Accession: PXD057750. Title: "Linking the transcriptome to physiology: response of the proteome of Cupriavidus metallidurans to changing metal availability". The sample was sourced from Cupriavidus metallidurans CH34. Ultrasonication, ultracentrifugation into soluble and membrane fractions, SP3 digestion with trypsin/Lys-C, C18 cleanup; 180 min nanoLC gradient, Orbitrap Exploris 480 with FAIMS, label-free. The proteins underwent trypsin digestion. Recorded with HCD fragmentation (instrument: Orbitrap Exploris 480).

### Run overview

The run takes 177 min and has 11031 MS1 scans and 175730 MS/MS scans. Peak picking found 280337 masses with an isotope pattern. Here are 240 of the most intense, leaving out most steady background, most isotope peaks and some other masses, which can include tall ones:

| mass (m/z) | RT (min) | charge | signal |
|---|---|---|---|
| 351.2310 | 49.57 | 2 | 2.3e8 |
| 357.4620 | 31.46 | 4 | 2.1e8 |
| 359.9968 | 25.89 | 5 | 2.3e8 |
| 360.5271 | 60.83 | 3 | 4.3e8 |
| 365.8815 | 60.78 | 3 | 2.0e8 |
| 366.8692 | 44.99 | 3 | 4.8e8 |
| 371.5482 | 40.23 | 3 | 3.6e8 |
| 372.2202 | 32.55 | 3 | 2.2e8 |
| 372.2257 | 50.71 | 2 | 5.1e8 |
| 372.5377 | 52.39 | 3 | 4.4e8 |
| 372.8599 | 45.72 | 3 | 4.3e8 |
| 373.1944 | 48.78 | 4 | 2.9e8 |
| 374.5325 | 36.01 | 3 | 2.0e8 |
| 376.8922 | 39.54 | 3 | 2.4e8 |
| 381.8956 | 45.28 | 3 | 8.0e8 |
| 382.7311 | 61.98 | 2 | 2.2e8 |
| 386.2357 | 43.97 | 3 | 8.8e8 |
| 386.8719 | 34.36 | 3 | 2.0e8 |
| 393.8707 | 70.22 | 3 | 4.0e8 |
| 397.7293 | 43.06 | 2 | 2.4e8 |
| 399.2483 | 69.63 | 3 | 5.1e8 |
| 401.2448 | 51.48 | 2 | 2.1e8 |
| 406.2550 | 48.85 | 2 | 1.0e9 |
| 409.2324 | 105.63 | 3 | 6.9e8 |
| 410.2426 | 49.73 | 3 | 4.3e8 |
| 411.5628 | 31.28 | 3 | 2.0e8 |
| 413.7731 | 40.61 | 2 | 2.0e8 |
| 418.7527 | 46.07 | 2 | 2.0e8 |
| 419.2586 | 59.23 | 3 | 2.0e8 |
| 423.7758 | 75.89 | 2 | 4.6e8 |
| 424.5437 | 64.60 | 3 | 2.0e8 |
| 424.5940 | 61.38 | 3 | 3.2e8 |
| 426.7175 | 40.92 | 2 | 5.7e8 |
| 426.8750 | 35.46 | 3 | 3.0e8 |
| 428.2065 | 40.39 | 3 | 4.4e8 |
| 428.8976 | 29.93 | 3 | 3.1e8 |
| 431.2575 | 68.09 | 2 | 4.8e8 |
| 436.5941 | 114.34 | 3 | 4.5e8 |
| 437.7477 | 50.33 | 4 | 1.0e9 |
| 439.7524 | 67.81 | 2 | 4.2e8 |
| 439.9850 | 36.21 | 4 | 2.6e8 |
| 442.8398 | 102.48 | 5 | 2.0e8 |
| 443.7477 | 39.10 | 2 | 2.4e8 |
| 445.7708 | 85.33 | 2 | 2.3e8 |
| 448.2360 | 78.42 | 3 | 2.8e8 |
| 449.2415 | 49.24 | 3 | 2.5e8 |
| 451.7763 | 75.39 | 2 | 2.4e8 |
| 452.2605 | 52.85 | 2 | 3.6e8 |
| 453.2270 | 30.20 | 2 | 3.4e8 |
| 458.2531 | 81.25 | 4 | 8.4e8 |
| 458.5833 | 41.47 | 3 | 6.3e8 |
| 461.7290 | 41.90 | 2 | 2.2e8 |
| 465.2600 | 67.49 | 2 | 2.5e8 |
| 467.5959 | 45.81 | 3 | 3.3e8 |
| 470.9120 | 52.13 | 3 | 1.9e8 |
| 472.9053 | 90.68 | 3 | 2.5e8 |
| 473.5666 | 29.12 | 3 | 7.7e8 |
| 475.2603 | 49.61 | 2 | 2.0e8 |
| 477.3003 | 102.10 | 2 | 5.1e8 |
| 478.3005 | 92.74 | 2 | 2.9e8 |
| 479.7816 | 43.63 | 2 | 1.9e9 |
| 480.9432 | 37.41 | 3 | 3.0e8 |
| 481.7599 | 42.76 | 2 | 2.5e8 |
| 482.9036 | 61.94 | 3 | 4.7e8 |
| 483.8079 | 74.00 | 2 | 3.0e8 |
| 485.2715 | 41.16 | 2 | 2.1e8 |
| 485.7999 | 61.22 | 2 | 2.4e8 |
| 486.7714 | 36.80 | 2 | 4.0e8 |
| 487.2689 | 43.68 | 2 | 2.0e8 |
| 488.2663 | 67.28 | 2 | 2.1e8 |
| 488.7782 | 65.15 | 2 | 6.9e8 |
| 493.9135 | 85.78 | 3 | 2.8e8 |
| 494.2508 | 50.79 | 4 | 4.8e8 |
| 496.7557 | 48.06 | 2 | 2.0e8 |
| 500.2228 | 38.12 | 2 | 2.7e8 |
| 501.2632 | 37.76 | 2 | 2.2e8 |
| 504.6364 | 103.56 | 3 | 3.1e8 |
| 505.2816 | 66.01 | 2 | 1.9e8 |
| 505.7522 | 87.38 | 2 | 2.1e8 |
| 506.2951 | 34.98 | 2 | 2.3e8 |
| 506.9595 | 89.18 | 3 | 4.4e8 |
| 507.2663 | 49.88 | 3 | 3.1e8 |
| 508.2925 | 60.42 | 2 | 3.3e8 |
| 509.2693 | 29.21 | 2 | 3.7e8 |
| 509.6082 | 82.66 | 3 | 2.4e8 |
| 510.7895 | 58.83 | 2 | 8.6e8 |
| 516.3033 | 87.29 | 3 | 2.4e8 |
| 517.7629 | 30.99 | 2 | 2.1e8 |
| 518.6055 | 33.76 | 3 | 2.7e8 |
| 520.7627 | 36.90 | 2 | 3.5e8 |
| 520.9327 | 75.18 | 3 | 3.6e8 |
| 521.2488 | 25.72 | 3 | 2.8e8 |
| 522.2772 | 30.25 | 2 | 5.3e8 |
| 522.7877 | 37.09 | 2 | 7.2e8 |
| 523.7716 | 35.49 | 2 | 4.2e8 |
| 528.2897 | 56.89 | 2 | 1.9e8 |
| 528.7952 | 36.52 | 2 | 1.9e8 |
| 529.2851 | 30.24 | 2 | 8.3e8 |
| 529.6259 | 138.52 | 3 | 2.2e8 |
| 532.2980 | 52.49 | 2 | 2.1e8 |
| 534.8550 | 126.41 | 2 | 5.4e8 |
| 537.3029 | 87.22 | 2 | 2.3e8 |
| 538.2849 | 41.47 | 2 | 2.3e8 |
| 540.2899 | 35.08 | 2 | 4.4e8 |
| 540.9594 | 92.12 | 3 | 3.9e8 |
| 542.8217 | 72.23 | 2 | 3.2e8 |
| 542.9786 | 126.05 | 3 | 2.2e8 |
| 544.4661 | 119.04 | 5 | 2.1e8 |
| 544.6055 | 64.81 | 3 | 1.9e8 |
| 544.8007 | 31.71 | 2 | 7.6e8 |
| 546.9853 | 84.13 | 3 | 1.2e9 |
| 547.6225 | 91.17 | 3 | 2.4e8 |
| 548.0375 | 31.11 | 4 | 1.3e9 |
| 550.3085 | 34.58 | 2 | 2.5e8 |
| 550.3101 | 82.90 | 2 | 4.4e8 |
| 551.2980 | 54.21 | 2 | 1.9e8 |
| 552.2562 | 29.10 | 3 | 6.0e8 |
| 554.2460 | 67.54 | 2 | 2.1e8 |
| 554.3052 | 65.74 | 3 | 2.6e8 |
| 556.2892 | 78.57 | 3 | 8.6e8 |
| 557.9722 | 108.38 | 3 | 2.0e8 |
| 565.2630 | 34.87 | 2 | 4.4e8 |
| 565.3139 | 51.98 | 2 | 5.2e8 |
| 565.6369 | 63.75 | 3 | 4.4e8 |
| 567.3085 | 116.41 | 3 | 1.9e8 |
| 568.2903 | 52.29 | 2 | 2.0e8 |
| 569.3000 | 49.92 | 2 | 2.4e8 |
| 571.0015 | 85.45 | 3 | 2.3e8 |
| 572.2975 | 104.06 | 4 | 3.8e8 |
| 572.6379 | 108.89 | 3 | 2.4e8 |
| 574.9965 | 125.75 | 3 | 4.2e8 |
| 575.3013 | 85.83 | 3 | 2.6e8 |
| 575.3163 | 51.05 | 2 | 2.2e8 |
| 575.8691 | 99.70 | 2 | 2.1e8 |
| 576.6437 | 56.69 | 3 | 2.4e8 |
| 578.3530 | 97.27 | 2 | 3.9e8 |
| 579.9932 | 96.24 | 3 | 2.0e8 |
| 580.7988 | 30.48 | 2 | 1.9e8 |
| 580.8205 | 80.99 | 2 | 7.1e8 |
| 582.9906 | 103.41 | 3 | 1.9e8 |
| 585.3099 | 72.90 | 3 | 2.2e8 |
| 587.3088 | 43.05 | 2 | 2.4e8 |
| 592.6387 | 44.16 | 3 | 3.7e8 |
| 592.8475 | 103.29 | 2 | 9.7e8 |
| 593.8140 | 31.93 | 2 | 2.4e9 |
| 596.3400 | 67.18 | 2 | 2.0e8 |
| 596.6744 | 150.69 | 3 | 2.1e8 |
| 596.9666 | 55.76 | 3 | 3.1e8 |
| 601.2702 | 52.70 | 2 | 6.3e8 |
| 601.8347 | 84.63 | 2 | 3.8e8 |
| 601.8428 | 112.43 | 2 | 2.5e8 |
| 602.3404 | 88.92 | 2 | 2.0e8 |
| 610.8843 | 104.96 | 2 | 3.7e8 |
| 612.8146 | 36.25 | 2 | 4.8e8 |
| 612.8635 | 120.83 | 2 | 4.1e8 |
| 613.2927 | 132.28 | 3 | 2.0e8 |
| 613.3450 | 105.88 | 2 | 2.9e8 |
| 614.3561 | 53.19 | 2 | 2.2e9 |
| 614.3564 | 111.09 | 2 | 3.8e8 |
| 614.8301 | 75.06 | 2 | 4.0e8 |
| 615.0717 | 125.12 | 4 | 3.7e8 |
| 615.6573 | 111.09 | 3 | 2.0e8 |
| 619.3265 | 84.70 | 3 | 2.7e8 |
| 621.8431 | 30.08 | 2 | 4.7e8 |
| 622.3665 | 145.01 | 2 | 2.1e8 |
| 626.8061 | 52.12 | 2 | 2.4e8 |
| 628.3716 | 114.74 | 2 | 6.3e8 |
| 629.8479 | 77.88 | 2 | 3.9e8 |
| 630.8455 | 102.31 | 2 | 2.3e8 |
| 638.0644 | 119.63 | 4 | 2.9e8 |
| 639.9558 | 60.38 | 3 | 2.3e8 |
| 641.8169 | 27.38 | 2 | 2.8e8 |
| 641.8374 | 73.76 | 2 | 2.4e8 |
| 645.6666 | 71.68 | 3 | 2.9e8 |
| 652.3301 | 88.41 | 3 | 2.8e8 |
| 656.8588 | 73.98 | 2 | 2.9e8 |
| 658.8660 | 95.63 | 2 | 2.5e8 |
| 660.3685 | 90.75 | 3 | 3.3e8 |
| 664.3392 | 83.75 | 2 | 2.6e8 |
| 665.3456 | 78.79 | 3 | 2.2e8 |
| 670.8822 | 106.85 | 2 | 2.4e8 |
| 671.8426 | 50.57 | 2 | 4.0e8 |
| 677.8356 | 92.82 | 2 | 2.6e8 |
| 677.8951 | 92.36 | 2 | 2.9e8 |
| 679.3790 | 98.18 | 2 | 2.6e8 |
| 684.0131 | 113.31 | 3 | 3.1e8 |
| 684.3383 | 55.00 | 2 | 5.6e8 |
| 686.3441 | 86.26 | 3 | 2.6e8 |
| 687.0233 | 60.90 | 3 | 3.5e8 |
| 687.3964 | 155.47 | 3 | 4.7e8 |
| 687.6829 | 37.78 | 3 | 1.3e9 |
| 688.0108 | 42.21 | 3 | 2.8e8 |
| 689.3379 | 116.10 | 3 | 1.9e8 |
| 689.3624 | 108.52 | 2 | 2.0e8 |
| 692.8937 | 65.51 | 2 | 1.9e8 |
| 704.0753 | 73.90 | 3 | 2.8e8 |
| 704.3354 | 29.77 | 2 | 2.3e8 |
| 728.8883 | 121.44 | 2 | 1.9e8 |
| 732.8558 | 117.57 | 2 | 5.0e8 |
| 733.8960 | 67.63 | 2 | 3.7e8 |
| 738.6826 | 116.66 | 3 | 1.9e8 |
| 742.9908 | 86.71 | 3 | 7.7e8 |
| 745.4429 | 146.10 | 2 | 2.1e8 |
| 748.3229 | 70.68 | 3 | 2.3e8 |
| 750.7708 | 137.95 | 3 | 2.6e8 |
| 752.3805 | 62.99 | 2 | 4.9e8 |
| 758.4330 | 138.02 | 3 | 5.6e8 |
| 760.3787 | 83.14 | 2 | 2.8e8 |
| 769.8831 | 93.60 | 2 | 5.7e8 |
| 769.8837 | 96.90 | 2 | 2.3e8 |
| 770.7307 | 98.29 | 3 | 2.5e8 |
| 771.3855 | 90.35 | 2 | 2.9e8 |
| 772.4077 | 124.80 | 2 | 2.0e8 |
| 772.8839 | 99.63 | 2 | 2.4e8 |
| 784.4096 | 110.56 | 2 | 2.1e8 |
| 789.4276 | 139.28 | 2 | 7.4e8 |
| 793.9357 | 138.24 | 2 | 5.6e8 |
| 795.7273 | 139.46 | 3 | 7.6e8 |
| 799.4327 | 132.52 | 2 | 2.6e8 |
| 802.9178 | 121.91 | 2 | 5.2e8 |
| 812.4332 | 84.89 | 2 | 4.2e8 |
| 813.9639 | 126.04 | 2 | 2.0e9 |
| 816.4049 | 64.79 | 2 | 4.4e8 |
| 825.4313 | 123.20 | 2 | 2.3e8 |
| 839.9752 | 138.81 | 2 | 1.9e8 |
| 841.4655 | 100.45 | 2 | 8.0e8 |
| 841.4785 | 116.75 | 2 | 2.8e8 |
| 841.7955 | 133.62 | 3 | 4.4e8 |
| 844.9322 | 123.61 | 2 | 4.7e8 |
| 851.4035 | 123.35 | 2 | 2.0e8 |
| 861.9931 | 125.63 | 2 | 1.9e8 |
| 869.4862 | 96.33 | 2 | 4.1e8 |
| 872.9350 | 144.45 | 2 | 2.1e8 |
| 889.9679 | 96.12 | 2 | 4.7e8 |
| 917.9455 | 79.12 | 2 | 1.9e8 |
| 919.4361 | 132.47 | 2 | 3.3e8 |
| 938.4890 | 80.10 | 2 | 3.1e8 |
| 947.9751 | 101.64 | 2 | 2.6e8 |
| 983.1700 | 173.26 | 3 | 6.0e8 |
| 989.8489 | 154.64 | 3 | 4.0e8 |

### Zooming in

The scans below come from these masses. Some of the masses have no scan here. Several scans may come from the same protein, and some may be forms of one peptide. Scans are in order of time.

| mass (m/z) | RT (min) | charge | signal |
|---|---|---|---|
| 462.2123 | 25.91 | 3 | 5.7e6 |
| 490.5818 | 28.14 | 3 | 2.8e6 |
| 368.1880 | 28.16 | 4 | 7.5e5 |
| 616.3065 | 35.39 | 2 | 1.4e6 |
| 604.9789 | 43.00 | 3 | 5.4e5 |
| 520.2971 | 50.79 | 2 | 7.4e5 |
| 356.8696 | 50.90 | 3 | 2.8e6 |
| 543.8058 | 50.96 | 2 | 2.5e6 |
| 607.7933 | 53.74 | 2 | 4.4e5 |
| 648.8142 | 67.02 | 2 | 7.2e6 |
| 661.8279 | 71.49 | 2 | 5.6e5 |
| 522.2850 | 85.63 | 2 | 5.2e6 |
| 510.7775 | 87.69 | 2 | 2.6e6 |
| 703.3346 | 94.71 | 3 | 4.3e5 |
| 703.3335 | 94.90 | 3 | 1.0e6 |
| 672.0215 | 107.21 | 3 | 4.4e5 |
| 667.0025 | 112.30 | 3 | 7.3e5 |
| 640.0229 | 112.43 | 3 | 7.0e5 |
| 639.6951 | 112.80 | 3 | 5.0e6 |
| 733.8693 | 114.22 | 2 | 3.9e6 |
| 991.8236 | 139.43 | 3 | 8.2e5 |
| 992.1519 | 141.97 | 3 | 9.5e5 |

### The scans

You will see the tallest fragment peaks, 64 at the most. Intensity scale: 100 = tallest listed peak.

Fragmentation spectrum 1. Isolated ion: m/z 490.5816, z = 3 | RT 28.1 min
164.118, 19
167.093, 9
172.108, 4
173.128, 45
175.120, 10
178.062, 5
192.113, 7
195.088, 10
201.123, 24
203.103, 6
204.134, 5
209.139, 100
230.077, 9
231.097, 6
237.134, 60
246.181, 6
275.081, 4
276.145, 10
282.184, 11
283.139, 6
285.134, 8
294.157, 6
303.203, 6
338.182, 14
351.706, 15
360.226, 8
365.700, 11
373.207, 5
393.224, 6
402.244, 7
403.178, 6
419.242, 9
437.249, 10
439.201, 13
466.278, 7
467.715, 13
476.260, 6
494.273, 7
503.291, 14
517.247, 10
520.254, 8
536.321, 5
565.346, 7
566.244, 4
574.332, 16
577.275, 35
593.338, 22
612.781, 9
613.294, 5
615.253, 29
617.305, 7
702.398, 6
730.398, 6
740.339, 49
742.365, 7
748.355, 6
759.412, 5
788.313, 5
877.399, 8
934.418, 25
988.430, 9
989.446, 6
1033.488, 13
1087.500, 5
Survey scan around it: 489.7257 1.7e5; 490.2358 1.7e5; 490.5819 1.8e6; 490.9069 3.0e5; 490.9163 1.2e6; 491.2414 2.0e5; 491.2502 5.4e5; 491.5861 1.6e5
Best candidate: HVTVVGHYGC(+57.02)GGVK
Confidence: 0.99
Also possible: none found
Peak identities: 167.09: internal GH-CO, 173.13: internal VT-CO, 195.09: internal GH, 201.12: internal VT, 209.14: a2+, 237.13: b2+, 246.18: y2+, 275.08: internal GC(+57.02)G, 294.16: internal VGH, 303.20: y3+, 338.18: b3+, 360.23: y4+, 365.70: b7++, 393.22: internal VVGH, 419.24: b4-H2O+, 437.25: b4+, 439.20: y8++, 467.72: y9++, 517.25: y10++, 520.25: y5+, 536.32: b5+, 565.35: a6+, 577.28: y6+, 593.34: b6+, 612.78: b12++, 617.31: y12++, 730.40: b7+, 740.34: y7+, 877.40: y8+, 934.42: y9+, 1033.49: y10+
Probably co-isolated: HFESGGPGQATINR (3+), giving 175.12: y1+, 285.13: b2+, 402.24: y3+, 503.29: y4+, 574.33: y5+, 615.25: b6+, 759.41: y7+

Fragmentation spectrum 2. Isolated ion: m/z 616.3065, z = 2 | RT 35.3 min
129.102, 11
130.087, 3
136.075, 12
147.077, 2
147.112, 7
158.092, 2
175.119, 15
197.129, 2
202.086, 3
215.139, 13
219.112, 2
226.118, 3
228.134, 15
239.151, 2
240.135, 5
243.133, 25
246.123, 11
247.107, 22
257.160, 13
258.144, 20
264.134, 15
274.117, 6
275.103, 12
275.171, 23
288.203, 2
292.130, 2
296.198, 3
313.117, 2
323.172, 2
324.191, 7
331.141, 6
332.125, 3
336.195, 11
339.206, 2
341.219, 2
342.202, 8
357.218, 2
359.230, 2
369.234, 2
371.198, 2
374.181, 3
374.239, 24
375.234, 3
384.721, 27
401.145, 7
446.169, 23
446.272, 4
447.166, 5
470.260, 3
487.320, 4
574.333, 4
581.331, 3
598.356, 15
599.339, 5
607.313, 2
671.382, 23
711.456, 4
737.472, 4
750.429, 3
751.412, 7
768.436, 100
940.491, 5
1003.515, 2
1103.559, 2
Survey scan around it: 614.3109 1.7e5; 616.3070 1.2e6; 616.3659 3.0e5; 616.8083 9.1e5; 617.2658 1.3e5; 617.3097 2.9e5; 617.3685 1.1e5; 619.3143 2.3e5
Best candidate: QYGDPPQASIR
Confidence: 0.99
Also possible: none found
Peak identities: 136.08: imm Y, 158.09: y1-NH3+, 175.12: y1+, 226.12: internal PQ, 264.13: a2+, 274.12: b2-H2O+, 275.10: b2-NH3+, 288.20: y2+, 292.13: b2+, 323.17: internal PPQ, 331.14: b3-H2O+, 332.13: b3-NH3+, 336.20: y6++, 375.23: y3+, 384.72: y7++, 446.17: b4-H2O+, 446.27: y4+, 574.33: y5+, 671.38: y6+, 750.43: y7-H2O+, 751.41: y7-NH3+, 768.44: y7+, 940.49: y9+, 1103.56: y10+

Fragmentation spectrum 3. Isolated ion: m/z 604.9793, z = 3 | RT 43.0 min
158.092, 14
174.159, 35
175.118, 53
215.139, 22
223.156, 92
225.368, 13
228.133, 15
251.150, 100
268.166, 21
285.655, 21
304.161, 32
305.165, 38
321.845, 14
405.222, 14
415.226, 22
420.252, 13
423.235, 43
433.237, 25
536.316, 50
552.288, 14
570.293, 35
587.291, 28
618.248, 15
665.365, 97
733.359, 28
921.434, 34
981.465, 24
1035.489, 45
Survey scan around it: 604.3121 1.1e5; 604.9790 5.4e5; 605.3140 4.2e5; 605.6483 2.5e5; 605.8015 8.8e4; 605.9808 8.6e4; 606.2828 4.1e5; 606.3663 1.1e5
Best candidate: HLTAIEINSTYHGTQK
Confidence: 0.99
Also possible: none found
Peak identities: 215.14: internal LT, 223.16: a2+, 228.13: internal IN, 251.15: b2+, 285.66: y5++, 405.22: b4-H2O+, 415.23: y4-H2O+, 423.24: b4+, 433.24: y4+, 536.32: b5+, 552.29: y5-H2O+, 570.29: y5+, 665.37: b6+, 733.36: y6+, 921.43: y8+, 1035.49: y9+

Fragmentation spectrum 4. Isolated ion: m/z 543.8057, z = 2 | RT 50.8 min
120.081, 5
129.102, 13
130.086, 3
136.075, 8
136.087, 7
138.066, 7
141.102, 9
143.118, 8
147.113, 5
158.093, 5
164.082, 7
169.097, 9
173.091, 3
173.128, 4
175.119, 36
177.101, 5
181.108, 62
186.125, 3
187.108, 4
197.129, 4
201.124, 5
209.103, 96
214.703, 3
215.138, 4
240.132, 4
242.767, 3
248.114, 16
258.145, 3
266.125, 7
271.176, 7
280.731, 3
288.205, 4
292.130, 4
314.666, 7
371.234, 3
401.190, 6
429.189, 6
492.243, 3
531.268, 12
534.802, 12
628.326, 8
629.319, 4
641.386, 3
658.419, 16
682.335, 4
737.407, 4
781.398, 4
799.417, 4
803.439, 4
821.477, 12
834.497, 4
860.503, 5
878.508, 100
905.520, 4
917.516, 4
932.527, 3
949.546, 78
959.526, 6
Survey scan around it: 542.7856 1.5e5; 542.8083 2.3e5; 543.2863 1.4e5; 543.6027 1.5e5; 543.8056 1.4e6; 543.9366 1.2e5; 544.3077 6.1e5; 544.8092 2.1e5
Best candidate: HAGYLGTVLR
Confidence: 0.99
Also possible: none found
Peak identities: 136.08: imm Y, 158.09: y1-NH3+, 173.13: internal TV-CO, 175.12: y1+, 181.11: a2+, 201.12: internal TV, 209.10: b2+, 240.13: internal GTV-H2O, 248.11: b3-H2O+, 258.15: internal GTV, 266.13: b3+, 271.18: y2-NH3+, 288.21: y2+, 292.13: internal AGY, 401.19: a4+, 429.19: b4+, 534.80: p-H2O++, 658.42: y6+, 682.34: b7-H2O+, 781.40: b8-H2O+, 799.42: b8+, 860.50: y8-H2O+, 878.51: y8+, 932.53: y9-NH3+, 949.55: y9+

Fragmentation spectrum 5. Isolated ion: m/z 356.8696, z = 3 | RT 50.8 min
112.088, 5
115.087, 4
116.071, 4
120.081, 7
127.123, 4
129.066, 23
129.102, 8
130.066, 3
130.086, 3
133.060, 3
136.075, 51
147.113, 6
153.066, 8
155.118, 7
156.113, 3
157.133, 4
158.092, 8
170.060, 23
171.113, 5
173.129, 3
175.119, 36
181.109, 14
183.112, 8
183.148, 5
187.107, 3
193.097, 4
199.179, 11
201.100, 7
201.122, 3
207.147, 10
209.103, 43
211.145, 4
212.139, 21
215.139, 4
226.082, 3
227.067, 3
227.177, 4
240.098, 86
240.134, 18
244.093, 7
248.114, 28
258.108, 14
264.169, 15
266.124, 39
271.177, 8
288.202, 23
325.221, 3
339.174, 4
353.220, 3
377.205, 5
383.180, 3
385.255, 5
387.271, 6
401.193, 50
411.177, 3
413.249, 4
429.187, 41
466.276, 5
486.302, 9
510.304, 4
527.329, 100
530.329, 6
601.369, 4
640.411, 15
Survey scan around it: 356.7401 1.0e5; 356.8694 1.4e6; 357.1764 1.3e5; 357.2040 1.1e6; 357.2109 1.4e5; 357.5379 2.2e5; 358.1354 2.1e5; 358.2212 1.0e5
Against scan 4, this peptide measures about 18.01 Da lighter. Shared peaks include that scan's b2+, b3+, b4+, y1+ and y2+. Moved by the same mass: scan 4's y6+ to 640.41.
Best candidate: HAGYLGT(-18.01)VLR
Confidence: 0.90
Also possible: none found
Peak identities: 112.09: imm R-NH3, 129.07: internal AG, 136.08: imm Y, 155.12: internal T(-18.01)V-CO, 158.09: y1-NH3+, 171.11: internal LG, 175.12: y1+, 181.11: a2+, 183.11: internal T(-18.01)V, 209.10: b2+, 240.13: internal GT(-18.01)V, 248.11: b3-H2O+, 264.17: y5++, 266.12: b3+, 271.18: y2-NH3+, 288.20: y2+, 353.22: internal LGT(-18.01)V, 387.27: y3+, 401.19: a4+, 411.18: b4-H2O+, 429.19: b4+, 510.30: y5-NH3+, 527.33: y5+, 640.41: y6+

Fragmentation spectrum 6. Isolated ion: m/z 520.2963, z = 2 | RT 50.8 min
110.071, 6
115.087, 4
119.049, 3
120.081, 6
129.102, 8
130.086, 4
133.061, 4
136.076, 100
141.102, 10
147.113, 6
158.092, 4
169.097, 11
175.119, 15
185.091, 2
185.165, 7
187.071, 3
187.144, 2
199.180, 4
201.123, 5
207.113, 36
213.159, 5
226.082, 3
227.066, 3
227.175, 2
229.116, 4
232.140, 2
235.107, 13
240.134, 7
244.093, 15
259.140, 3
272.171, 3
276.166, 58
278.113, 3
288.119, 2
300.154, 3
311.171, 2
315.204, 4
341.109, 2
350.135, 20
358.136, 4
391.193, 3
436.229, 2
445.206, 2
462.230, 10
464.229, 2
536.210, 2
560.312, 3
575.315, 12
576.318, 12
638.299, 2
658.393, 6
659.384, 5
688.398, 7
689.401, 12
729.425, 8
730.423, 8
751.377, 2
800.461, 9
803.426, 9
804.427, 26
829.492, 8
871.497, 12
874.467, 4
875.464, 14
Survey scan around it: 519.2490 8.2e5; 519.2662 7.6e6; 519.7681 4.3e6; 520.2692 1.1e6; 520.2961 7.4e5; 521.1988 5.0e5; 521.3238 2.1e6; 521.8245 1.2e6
Best candidate: APAAAGALLER
Confidence: 0.90
Also possible: none found
Peak identities: 141.10: a2+, 158.09: y1-NH3+, 169.10: b2+, 175.12: y1+, 240.13: b3+, 311.17: b4+, 658.39: y6+, 729.43: y7+, 800.46: y8+, 871.50: y9+
Probably co-isolated: YADLIADTR (2+), giving 235.11: b2+, 276.17: y2+, 350.14: b3+, 391.19: y3+, 462.23: y4+, 575.32: y5+, 688.40: y6+, 803.43: y7+, 874.47: y8+

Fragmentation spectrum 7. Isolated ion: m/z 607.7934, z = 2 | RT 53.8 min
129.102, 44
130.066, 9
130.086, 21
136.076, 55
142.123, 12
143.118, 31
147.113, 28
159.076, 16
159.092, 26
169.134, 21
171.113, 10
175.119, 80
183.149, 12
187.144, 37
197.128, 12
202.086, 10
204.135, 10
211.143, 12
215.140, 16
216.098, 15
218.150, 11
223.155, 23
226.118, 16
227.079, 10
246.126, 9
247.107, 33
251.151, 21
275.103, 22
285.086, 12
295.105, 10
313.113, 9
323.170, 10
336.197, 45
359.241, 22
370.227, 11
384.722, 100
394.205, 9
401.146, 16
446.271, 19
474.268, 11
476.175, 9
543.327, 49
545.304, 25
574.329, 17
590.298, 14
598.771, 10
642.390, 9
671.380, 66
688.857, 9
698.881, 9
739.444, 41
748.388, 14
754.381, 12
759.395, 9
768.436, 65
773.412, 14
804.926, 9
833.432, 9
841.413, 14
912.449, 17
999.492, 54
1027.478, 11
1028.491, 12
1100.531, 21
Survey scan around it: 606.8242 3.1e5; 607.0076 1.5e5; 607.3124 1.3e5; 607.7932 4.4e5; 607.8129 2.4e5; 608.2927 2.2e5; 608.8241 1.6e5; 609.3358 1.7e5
Against scan 2, the neutral mass is about 17.03 Da lighter. Shared peaks include that scan's y1+, y4+, y5+, y6+, y6++, y7+ and y7++. Shifted by that mass: scan 2's b2+ to 275.10.
Best candidate: (-17.03)-QYGDPPQASIR
Confidence: 0.99
Also possible: none found
Peak identities: 136.08: imm Y, 175.12: y1+, 247.11: a2+, 275.10: b2+, 323.17: internal PPQ, 336.20: y6++, 384.72: y7++, 394.21: internal PPQA, 446.27: y4+, 574.33: y5+, 671.38: y6+, 768.44: y7+

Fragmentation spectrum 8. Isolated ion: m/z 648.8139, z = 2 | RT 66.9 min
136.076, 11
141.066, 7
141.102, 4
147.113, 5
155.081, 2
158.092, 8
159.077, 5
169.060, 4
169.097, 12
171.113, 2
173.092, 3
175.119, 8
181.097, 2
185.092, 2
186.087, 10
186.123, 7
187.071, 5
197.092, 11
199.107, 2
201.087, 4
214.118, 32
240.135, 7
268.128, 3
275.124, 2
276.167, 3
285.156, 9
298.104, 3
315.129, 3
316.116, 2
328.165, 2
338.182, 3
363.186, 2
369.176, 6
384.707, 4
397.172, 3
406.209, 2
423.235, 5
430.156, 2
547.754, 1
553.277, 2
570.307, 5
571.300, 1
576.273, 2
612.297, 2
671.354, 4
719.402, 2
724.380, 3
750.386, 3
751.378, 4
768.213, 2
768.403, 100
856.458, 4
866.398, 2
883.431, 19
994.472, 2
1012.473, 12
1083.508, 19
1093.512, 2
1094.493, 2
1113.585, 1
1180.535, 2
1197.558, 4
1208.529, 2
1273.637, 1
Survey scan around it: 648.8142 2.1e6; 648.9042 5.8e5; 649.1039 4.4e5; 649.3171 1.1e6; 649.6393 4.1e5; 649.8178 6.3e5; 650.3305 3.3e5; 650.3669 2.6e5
Best candidate: VNAEDPTFFTR
Confidence: 0.99
Also possible: none found
Peak identities: 158.09: y1-NH3+, 171.11: internal PT-CO, 173.09: internal AE-CO, 175.12: y1+, 181.10: internal PT-H2O, 186.09: internal NA, 186.12: a2+, 197.09: b2-NH3+, 199.11: internal PT, 201.09: internal AE, 214.12: b2+, 268.13: b3-NH3+, 276.17: y2+, 285.16: b3+, 298.10: internal AED-H2O, 315.13: internal NAE, 316.12: internal AED, 384.71: y6++, 397.17: b4-NH3+, 406.21: y3-NH3+, 423.24: y3+, 430.16: internal NAED, 553.28: y4-NH3+, 570.31: y4+, 671.35: y5+, 750.39: y6-H2O+, 751.38: y6-NH3+, 768.40: y6+, 866.40: y7-NH3+, 883.43: y7+, 994.47: y8-H2O+, 1012.47: y8+, 1083.51: y9+, 1180.54: y10-NH3+, 1197.56: y10+

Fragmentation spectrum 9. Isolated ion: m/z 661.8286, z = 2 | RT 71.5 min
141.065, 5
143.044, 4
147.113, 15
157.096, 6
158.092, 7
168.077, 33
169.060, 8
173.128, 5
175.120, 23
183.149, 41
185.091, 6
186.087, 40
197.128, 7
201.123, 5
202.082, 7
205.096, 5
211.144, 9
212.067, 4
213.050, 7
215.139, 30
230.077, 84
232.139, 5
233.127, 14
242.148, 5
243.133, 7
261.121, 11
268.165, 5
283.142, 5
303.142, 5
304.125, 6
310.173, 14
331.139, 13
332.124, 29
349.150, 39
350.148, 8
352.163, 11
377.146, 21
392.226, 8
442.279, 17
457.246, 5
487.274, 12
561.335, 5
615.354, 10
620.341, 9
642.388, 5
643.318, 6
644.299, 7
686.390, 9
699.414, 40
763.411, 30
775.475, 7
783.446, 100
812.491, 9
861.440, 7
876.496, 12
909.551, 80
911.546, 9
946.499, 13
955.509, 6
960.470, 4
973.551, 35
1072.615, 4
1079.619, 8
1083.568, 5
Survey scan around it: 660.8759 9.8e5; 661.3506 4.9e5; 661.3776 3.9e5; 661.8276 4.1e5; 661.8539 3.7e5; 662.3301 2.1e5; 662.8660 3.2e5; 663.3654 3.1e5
Best candidate: DNFYPAGLAQAR
Confidence: 0.99
Also possible: none found
Peak identities: 158.09: y1-NH3+, 175.12: y1+, 202.08: a2+, 212.07: b2-H2O+, 213.05: b2-NH3+, 230.08: b2+, 242.15: internal AGL, 349.15: a3+, 377.15: b3+, 392.23: y8++, 615.35: y6+, 686.39: y7+, 783.45: y8+, 946.50: y9+

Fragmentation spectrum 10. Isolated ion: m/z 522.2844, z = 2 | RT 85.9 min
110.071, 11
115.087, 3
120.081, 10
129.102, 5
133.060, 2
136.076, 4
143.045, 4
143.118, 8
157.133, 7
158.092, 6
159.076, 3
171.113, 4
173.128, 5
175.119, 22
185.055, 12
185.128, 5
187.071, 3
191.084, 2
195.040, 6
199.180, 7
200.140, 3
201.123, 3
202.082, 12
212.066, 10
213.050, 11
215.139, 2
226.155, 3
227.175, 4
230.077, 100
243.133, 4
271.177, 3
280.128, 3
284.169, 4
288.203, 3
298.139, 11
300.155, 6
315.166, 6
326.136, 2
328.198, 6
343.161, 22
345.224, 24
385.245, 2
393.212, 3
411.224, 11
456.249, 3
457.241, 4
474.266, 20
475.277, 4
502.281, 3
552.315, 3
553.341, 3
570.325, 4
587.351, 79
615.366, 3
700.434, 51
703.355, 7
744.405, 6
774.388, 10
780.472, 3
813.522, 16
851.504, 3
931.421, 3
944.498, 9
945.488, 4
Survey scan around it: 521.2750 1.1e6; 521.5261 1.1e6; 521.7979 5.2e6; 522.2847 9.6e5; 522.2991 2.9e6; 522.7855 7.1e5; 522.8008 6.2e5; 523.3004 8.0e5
Best candidate: VGLADNWLR
Confidence: 0.90
Also possible: none found
Peak identities: 129.10: a2+, 158.09: y1-NH3+, 175.12: y1+, 271.18: y2-NH3+, 288.20: y2+, 456.25: b5+, 703.36: y5+, 774.39: y6+, 944.50: y8+
Probably co-isolated: DNLILEGIR (2+), giving 230.08: b2+, 343.16: b3+, 345.22: y3+, 474.27: y4+, 587.35: y5+, 700.43: y6+, 813.52: y7+

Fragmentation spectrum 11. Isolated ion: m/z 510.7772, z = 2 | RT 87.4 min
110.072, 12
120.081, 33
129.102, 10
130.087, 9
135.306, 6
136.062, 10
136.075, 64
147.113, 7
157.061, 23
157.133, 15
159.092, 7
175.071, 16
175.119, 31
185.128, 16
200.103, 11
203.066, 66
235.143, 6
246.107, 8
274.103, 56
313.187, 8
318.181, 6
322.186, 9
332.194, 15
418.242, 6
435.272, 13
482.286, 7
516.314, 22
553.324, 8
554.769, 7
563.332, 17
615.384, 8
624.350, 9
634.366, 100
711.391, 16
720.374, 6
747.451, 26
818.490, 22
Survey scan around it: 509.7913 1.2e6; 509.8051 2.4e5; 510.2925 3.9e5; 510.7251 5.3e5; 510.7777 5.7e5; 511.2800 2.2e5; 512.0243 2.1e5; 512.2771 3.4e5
Best candidate: SDAIAQLFR
Confidence: 0.99
Also possible: none found
Peak identities: 120.08: imm F, 157.13: internal AI-CO, 175.07: a2+, 175.12: y1+, 185.13: internal AI, 200.10: internal AQ, 203.07: b2+, 246.11: a3+, 274.10: b3+, 313.19: internal IAQ, 322.19: y2+, 418.24: y3-NH3+, 435.27: y3+, 563.33: y4+, 634.37: y5+, 747.45: y6+, 818.49: y7+

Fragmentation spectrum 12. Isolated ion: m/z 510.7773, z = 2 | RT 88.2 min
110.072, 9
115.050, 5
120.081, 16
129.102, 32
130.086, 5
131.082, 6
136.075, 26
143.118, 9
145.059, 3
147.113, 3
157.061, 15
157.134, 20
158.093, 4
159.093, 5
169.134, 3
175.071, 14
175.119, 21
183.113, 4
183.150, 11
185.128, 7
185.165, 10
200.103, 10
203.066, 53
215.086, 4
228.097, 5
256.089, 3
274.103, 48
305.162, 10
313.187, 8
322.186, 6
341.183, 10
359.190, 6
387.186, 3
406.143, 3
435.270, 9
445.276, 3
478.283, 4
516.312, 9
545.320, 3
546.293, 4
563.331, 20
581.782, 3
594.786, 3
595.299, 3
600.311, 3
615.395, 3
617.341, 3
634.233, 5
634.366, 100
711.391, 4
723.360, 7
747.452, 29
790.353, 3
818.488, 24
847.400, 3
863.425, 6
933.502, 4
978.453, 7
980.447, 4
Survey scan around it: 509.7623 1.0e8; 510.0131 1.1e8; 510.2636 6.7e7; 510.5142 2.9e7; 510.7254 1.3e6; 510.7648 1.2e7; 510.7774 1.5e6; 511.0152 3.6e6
The same precursor as scan 11. The peaks in common include that scan's b3+, y1+, y2+, y3+, y4+, y5+, y6+ and y7+.
Best candidate: SDAIAQLFR
Confidence: 0.99
Also possible: none found
Peak identities: 120.08: imm F, 157.13: internal AI-CO, 158.09: y1-NH3+, 175.07: a2+, 175.12: y1+, 185.13: internal AI, 200.10: internal AQ, 203.07: b2+, 256.09: b3-H2O+, 274.10: b3+, 305.16: y2-NH3+, 313.19: internal IAQ, 322.19: y2+, 359.19: a4+, 387.19: b4+, 435.27: y3+, 545.32: y4-H2O+, 563.33: y4+, 617.34: y5-NH3+, 634.37: y5+, 747.45: y6+, 818.49: y7+

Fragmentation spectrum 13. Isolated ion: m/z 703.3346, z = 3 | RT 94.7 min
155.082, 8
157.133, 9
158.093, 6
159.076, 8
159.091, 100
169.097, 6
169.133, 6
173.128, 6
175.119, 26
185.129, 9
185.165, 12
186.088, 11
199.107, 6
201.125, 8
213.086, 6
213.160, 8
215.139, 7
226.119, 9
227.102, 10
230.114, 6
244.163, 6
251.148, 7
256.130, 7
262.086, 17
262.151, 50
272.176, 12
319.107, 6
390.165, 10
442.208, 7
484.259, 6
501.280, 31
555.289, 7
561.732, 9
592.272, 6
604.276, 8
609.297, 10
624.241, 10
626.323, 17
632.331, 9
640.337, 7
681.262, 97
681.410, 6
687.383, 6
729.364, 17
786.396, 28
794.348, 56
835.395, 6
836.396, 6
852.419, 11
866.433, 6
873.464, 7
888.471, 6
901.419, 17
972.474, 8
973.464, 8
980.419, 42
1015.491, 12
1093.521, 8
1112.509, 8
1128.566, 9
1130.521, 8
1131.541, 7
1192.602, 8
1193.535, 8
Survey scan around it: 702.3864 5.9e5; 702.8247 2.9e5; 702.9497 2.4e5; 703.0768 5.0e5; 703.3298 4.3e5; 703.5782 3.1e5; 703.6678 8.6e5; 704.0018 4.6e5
Best candidate: LANQQAPEYLWIGC(+57.02)SDSR
Confidence: 0.99
Also possible: none found
Peak identities: 157.13: a2+, 158.09: y1-NH3+, 159.09: imm W, 169.10: internal AP, 175.12: y1+, 185.13: b2+, 186.09: internal AN, 199.11: internal PE-CO, 227.10: internal PE, 262.15: y2+, 390.17: internal PEY, 442.21: internal ANQQ, 555.29: b5+, 592.27: internal EYLW, 609.30: b6-NH3+, 624.24: y5+, 626.32: b6+, 681.26: y6+, 794.35: y7+, 835.40: b8-NH3+, 836.40: b8-NH3+ iso1, 852.42: b8+, 980.42: y8+, 1015.49: b9+, 1093.52: y9+, 1128.57: b10+
Probably co-isolated: NM(+15.99)ITGAAQM(+15.99)DGAILVC(+57.02)SAADGPMPQTR (4+), giving 262.09: b2+, 501.28: y4+, 604.28: b6+, 786.40: y7+, 901.42: y8+, 1130.52: y11+

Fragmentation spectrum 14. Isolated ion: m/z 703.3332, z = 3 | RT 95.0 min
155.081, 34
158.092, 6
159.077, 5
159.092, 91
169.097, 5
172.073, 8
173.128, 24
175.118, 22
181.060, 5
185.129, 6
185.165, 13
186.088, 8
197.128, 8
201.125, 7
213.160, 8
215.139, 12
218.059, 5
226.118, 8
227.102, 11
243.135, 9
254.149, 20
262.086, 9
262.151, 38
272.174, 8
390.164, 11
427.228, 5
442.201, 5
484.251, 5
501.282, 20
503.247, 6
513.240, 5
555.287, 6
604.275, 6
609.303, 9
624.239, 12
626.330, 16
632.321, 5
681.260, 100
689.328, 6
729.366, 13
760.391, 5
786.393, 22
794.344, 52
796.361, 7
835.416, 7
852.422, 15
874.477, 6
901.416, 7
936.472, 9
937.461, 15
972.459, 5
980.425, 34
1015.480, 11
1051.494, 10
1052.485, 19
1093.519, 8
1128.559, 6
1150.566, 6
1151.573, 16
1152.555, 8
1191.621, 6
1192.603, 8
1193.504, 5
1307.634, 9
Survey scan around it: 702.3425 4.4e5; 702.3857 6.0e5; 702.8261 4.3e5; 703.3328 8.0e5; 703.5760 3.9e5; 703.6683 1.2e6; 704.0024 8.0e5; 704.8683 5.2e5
Same precursor as scan 13 and at about the same time. Shared peaks include scan 13's b10+, y1+, y2+, y5+, y6+, y7+, y8+ and y9+.
Best candidate: LANQQAPEYLWIGC(+57.02)SDSR
Confidence: 0.99
Also possible: none found
Peak identities: 158.09: y1-NH3+, 159.09: imm W, 169.10: internal AP, 175.12: y1+, 185.13: b2+, 186.09: internal AN, 218.06: internal GC(+57.02), 227.10: internal PE, 262.15: y2+, 390.16: internal PEY, 427.23: b4+, 442.20: internal ANQQ, 503.25: internal PEYL, 555.29: b5+, 609.30: b6-NH3+, 624.24: y5+, 626.33: b6+, 681.26: y6+, 689.33: internal PEYLW, 794.34: y7+, 852.42: b8+, 980.43: y8+, 1015.48: b9+, 1093.52: y9+, 1128.56: b10+
Probably co-isolated: NM(+15.99)ITGAAQM(+15.99)DGAILVC(+57.02)SAADGPMPQTR (4+), giving 262.09: b2+, 604.28: b6+, 632.32: y5+, 729.37: y6+, 786.39: y7+, 901.42: y8+, 972.46: y9+

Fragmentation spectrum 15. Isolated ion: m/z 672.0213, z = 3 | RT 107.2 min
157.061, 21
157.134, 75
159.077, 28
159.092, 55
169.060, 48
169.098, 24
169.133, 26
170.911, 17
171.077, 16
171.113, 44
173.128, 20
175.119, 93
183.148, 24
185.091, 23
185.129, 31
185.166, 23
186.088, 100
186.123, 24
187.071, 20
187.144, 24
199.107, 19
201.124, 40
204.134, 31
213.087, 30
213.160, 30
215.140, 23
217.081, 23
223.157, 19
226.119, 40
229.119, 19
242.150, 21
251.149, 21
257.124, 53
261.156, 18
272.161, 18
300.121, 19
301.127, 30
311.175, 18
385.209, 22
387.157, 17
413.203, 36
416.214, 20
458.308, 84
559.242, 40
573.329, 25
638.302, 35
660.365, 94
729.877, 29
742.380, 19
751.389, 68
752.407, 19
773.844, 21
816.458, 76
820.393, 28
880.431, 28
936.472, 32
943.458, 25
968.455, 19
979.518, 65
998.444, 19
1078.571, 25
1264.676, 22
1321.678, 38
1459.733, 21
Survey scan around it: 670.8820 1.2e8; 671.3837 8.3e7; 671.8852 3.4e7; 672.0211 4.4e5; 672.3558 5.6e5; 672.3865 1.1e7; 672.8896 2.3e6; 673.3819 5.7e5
Best candidate: GQAVTVHGWVYGVSDGLLR
Confidence: 0.99
Also possible: none found
Peak identities: 159.09: imm W, 169.06: b2-NH3+, 175.12: y1+, 186.09: b2+, 257.12: b3+, 272.16: internal AVT, 458.31: y4+, 573.33: y5+, 660.37: y6+, 729.88: y13++, 816.46: y8+, 936.47: b9+, 979.52: y9+, 1078.57: y10+, 1264.68: y11+, 1321.68: y12+

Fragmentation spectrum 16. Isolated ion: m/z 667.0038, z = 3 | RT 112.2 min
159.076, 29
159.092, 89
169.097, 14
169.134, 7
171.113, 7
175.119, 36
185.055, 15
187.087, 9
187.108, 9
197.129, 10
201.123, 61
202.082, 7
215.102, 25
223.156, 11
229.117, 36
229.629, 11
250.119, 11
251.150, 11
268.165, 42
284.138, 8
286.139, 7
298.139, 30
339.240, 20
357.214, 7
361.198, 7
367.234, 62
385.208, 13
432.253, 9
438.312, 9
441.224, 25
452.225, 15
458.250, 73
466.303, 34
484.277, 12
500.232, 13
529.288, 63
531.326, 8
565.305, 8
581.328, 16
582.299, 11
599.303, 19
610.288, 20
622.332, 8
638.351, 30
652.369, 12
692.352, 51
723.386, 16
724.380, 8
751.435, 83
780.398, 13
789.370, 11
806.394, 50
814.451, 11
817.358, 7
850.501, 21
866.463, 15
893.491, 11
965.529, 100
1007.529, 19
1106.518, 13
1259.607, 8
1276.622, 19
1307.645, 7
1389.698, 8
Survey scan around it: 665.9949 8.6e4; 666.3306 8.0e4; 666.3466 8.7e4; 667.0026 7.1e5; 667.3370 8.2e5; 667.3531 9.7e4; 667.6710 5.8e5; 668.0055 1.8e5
Best candidate: SASNIHIGIGGWNYAPWR
Confidence: 0.99
Also possible: none found
Peak identities: 159.08: b2+, 159.09: imm W, 169.10: internal AP, 171.11: internal IG, 175.12: y1+, 202.08: internal SN, 223.16: internal IH-CO, 229.63: y3++, 251.15: internal IH, 284.14: internal PW, 361.20: y2+, 441.22: y3-NH3+, 452.23: internal SNIH, 458.25: y3+, 529.29: y4+, 582.30: a6+, 610.29: b6+, 692.35: y5+, 723.39: b7+, 780.40: b8+, 789.37: y6-NH3+, 806.39: y6+, 893.49: b9+, 1007.53: b11+, 1106.52: y9+, 1259.61: y11-NH3+, 1276.62: y11+, 1307.65: b13+, 1389.70: y12+

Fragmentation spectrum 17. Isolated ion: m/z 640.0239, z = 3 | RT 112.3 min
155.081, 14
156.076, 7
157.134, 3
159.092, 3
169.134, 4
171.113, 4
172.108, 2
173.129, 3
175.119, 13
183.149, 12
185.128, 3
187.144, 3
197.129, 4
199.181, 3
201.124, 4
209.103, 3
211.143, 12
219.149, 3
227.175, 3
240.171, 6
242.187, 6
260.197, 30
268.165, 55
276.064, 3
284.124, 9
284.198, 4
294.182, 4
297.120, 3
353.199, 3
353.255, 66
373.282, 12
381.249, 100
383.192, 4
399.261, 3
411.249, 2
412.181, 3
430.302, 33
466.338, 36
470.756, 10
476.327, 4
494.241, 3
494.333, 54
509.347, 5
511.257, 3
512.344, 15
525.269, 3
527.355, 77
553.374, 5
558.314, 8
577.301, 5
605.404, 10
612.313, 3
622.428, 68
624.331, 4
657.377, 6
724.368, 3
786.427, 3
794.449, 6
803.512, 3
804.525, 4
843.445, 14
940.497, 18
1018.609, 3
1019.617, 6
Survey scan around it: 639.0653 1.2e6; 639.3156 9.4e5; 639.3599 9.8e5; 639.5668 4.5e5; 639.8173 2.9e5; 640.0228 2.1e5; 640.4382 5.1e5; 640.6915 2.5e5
Best candidate: VPAN(+0.98)QILGLAPGEVFVHR
Confidence: 0.95
Also possible: none found
Peak identities: 169.13: a2+, 175.12: y1+, 197.13: b2+, 240.17: a3+, 268.17: b3+, 383.19: b4+, 411.25: y3+, 470.76: y8++, 511.26: b5+, 558.31: y4+, 624.33: b6+, 657.38: y5+, 786.43: y6+, 794.45: b8+, 843.45: y7+, 940.50: y8+

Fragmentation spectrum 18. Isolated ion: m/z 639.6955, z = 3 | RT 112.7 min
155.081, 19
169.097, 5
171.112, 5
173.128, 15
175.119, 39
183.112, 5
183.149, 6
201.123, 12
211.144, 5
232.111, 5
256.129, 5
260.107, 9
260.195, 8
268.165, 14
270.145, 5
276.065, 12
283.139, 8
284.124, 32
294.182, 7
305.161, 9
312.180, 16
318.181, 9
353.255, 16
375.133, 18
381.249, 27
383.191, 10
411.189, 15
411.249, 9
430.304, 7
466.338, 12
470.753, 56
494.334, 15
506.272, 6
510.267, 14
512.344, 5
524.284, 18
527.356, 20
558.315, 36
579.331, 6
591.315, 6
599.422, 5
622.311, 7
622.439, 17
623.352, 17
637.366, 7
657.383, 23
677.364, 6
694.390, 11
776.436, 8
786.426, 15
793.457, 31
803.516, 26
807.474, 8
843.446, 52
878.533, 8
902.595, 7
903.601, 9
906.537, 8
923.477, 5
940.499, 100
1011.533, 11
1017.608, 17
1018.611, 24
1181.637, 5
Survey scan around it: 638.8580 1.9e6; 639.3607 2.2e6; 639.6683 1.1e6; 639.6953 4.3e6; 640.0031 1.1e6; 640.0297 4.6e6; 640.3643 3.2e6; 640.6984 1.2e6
Against scan 17, this peptide measures about 0.99 Da lighter. Recurring here: scan 17's y1+, y3+, y4+, y5+, y6+, y7+, y8+ and y8++. Moved by the same mass: scan 17's b5+ to 510.27, b6+ to 623.35, b8+ to 793.46.
Best candidate: VPANQILGLAPGEVFVHR
Confidence: 0.99
Also possible: none found
Peak identities: 155.08: internal PG, 169.10: internal PA, 171.11: internal LG, 175.12: y1+, 268.17: b3+, 283.14: internal PAN, 284.12: internal PGE, 312.18: y2+, 383.19: internal PGEV, 411.25: y3+, 470.75: y8++, 506.27: y9++, 510.27: b5+, 524.28: internal PANQI, 558.32: y4+, 623.35: b6+, 637.37: internal PANQIL, 657.38: y5+, 776.44: b8-NH3+, 786.43: y6+, 793.46: b8+, 843.45: y7+, 906.54: b9+, 923.48: y8-NH3+, 940.50: y8+, 1011.53: y9+, 1181.64: y11+
Probably co-isolated: VC(+57.02)DVGFIVIVR (2+), giving 260.11: b2+, 375.13: b3+, 599.42: y5+, 803.52: y7+, 1017.61: y9+

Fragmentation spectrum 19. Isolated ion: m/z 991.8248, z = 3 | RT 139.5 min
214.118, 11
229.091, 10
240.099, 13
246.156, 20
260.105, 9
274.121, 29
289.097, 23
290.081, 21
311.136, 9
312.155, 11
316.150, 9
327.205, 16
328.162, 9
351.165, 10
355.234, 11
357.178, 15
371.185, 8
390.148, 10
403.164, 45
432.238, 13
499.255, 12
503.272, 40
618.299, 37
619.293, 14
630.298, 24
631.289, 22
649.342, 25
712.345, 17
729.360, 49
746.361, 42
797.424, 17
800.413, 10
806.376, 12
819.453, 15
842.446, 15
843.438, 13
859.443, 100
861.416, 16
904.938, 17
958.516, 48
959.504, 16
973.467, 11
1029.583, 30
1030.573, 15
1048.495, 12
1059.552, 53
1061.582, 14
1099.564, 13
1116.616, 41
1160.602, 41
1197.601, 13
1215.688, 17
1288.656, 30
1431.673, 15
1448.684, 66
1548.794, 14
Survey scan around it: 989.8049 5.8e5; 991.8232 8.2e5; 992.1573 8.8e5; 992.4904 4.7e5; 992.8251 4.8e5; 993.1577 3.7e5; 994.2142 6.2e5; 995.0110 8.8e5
Best candidate: LC(+57.02)ELNVIEQVNNVC(+57.02)QTTVLQDAWAR
Confidence: 0.99
Also possible: none found
Peak identities: 214.12: internal NV, 246.16: y2+, 260.11: internal VC(+57.02), 274.12: b2+, 289.10: internal C(+57.02)Q, 290.08: internal C(+57.02)E, 327.21: internal LNV, 328.16: internal VNN, 357.18: internal ELN, 403.16: b3+, 432.24: y3+, 503.27: y4+, 618.30: y5+, 630.30: b5+, 712.35: b6-NH3+, 729.36: b6+, 746.36: y6+, 842.45: b7+, 859.44: y7+, 958.52: y8+, 1059.55: y9+, 1099.56: b9+, 1160.60: y10+, 1288.66: y11+, 1431.67: y12-NH3+, 1448.68: y12+

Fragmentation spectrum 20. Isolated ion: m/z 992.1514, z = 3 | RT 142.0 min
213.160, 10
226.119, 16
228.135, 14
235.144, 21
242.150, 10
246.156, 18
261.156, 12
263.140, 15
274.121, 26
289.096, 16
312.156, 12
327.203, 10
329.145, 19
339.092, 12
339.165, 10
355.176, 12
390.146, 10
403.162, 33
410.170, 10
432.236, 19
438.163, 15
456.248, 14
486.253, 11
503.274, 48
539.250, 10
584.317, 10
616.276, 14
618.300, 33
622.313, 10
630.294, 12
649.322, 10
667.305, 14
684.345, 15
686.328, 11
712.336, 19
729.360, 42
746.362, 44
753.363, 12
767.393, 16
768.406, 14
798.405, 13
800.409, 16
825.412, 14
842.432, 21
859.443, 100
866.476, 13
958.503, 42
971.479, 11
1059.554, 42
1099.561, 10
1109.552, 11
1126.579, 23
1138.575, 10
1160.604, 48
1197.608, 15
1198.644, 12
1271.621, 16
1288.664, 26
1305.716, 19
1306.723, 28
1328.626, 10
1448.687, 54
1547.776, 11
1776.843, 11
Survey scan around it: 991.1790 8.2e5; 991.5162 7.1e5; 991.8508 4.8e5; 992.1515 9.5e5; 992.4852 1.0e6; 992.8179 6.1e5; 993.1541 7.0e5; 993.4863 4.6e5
Best candidate: LC(+57.02)ELNVIEQVN(+0.98)NVC(+57.02)QTTVLQDAWAR
Confidence: 0.45
Also possible: LC(+57.02)ELNVIEQVNN(+0.98)VC(+57.02)QTTVLQDAWAR (prob. 0.40)
Peak identities for the first candidate: 213.16: internal VI, 228.14: internal LN, 242.15: internal LQ, 246.16: y2+, 274.12: b2+, 289.10: internal C(+57.02)Q, 327.20: internal LNV, 329.15: internal VN(+0.98)N, 390.15: internal C(+57.02)QT, 403.16: b3+, 432.24: y3+, 456.25: internal ELNV, 486.25: y4-NH3+, 503.27: y4+, 618.30: y5+, 630.29: b5+, 712.34: b6-NH3+, 729.36: b6+, 746.36: y6+, 825.41: b7-NH3+, 842.43: b7+, 859.44: y7+, 958.50: y8+, 971.48: b8+, 1059.55: y9+, 1099.56: b9+, 1160.60: y10+, 1271.62: y11-NH3+, 1288.66: y11+, 1448.69: y12+, 1547.78: y13+, 1776.84: y15+

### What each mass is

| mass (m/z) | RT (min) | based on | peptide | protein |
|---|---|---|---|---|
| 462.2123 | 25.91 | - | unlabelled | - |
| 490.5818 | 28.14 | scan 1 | HVTVVGHYGC(+57.02)GGVK | can |
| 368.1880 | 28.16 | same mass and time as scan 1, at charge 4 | HVTVVGHYGC(+57.02)GGVK | can |
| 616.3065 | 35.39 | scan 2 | QYGDPPQASIR | can |
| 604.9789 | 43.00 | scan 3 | HLTAIEINSTYHGTQK | DUF72 domain-containing protein (Q1LSH6) |
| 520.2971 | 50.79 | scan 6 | APAAAGALLER | DUF72 domain-containing protein (Q1LSH6) |
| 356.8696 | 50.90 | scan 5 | HAGYLGT(-18.01)VLR | can |
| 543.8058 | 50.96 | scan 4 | HAGYLGTVLR | can |
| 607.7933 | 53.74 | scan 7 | (-17.03)-QYGDPPQASIR | can |
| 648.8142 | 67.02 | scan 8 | VNAEDPTFFTR | can |
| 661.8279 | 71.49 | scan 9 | DNFYPAGLAQAR | DUF72 domain-containing protein (Q1LSH6) |
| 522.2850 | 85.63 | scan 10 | VGLADNWLR | can |
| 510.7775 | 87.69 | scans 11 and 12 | SDAIAQLFR | can |
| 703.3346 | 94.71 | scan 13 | LANQQAPEYLWIGC(+57.02)SDSR | can |
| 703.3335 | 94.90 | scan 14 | LANQQAPEYLWIGC(+57.02)SDSR | can |
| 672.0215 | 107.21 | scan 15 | GQAVTVHGWVYGVSDGLLR | can |
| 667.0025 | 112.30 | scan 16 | SASNIHIGIGGWNYAPWR | DUF72 domain-containing protein (Q1LSH6) |
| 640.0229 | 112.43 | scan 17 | VPAN(+0.98)QILGLAPGEVFVHR | can |
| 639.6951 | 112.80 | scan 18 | VPANQILGLAPGEVFVHR | can |
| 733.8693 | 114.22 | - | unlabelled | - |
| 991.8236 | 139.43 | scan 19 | LC(+57.02)ELNVIEQVNNVC(+57.02)QTTVLQDAWAR | can |
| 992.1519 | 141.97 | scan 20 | LC(+57.02)ELNVIEQVN(+0.98)NVC(+57.02)QTTVLQDAWAR (uncertain) | can |

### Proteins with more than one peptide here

- Scans 1, 2, 4, 5, 7, 8, 10, 11, 12, 13, 14, 15, 17, 18, 19 and 20: 10 peptides of Carbonic anhydrase 2 (can, Q1LS85). These scans cover residues 2-10, 19-65, 93-106, 114-122, 131-140, 148-191 and 213-223 of its 223 residues.
- Scans 3, 6, 9 and 16: 4 peptides of DUF72 domain-containing protein (Rmet_0014, Q1LSH6). These scans cover residues 9-38, 46-61 and 261-271 of its 316 residues.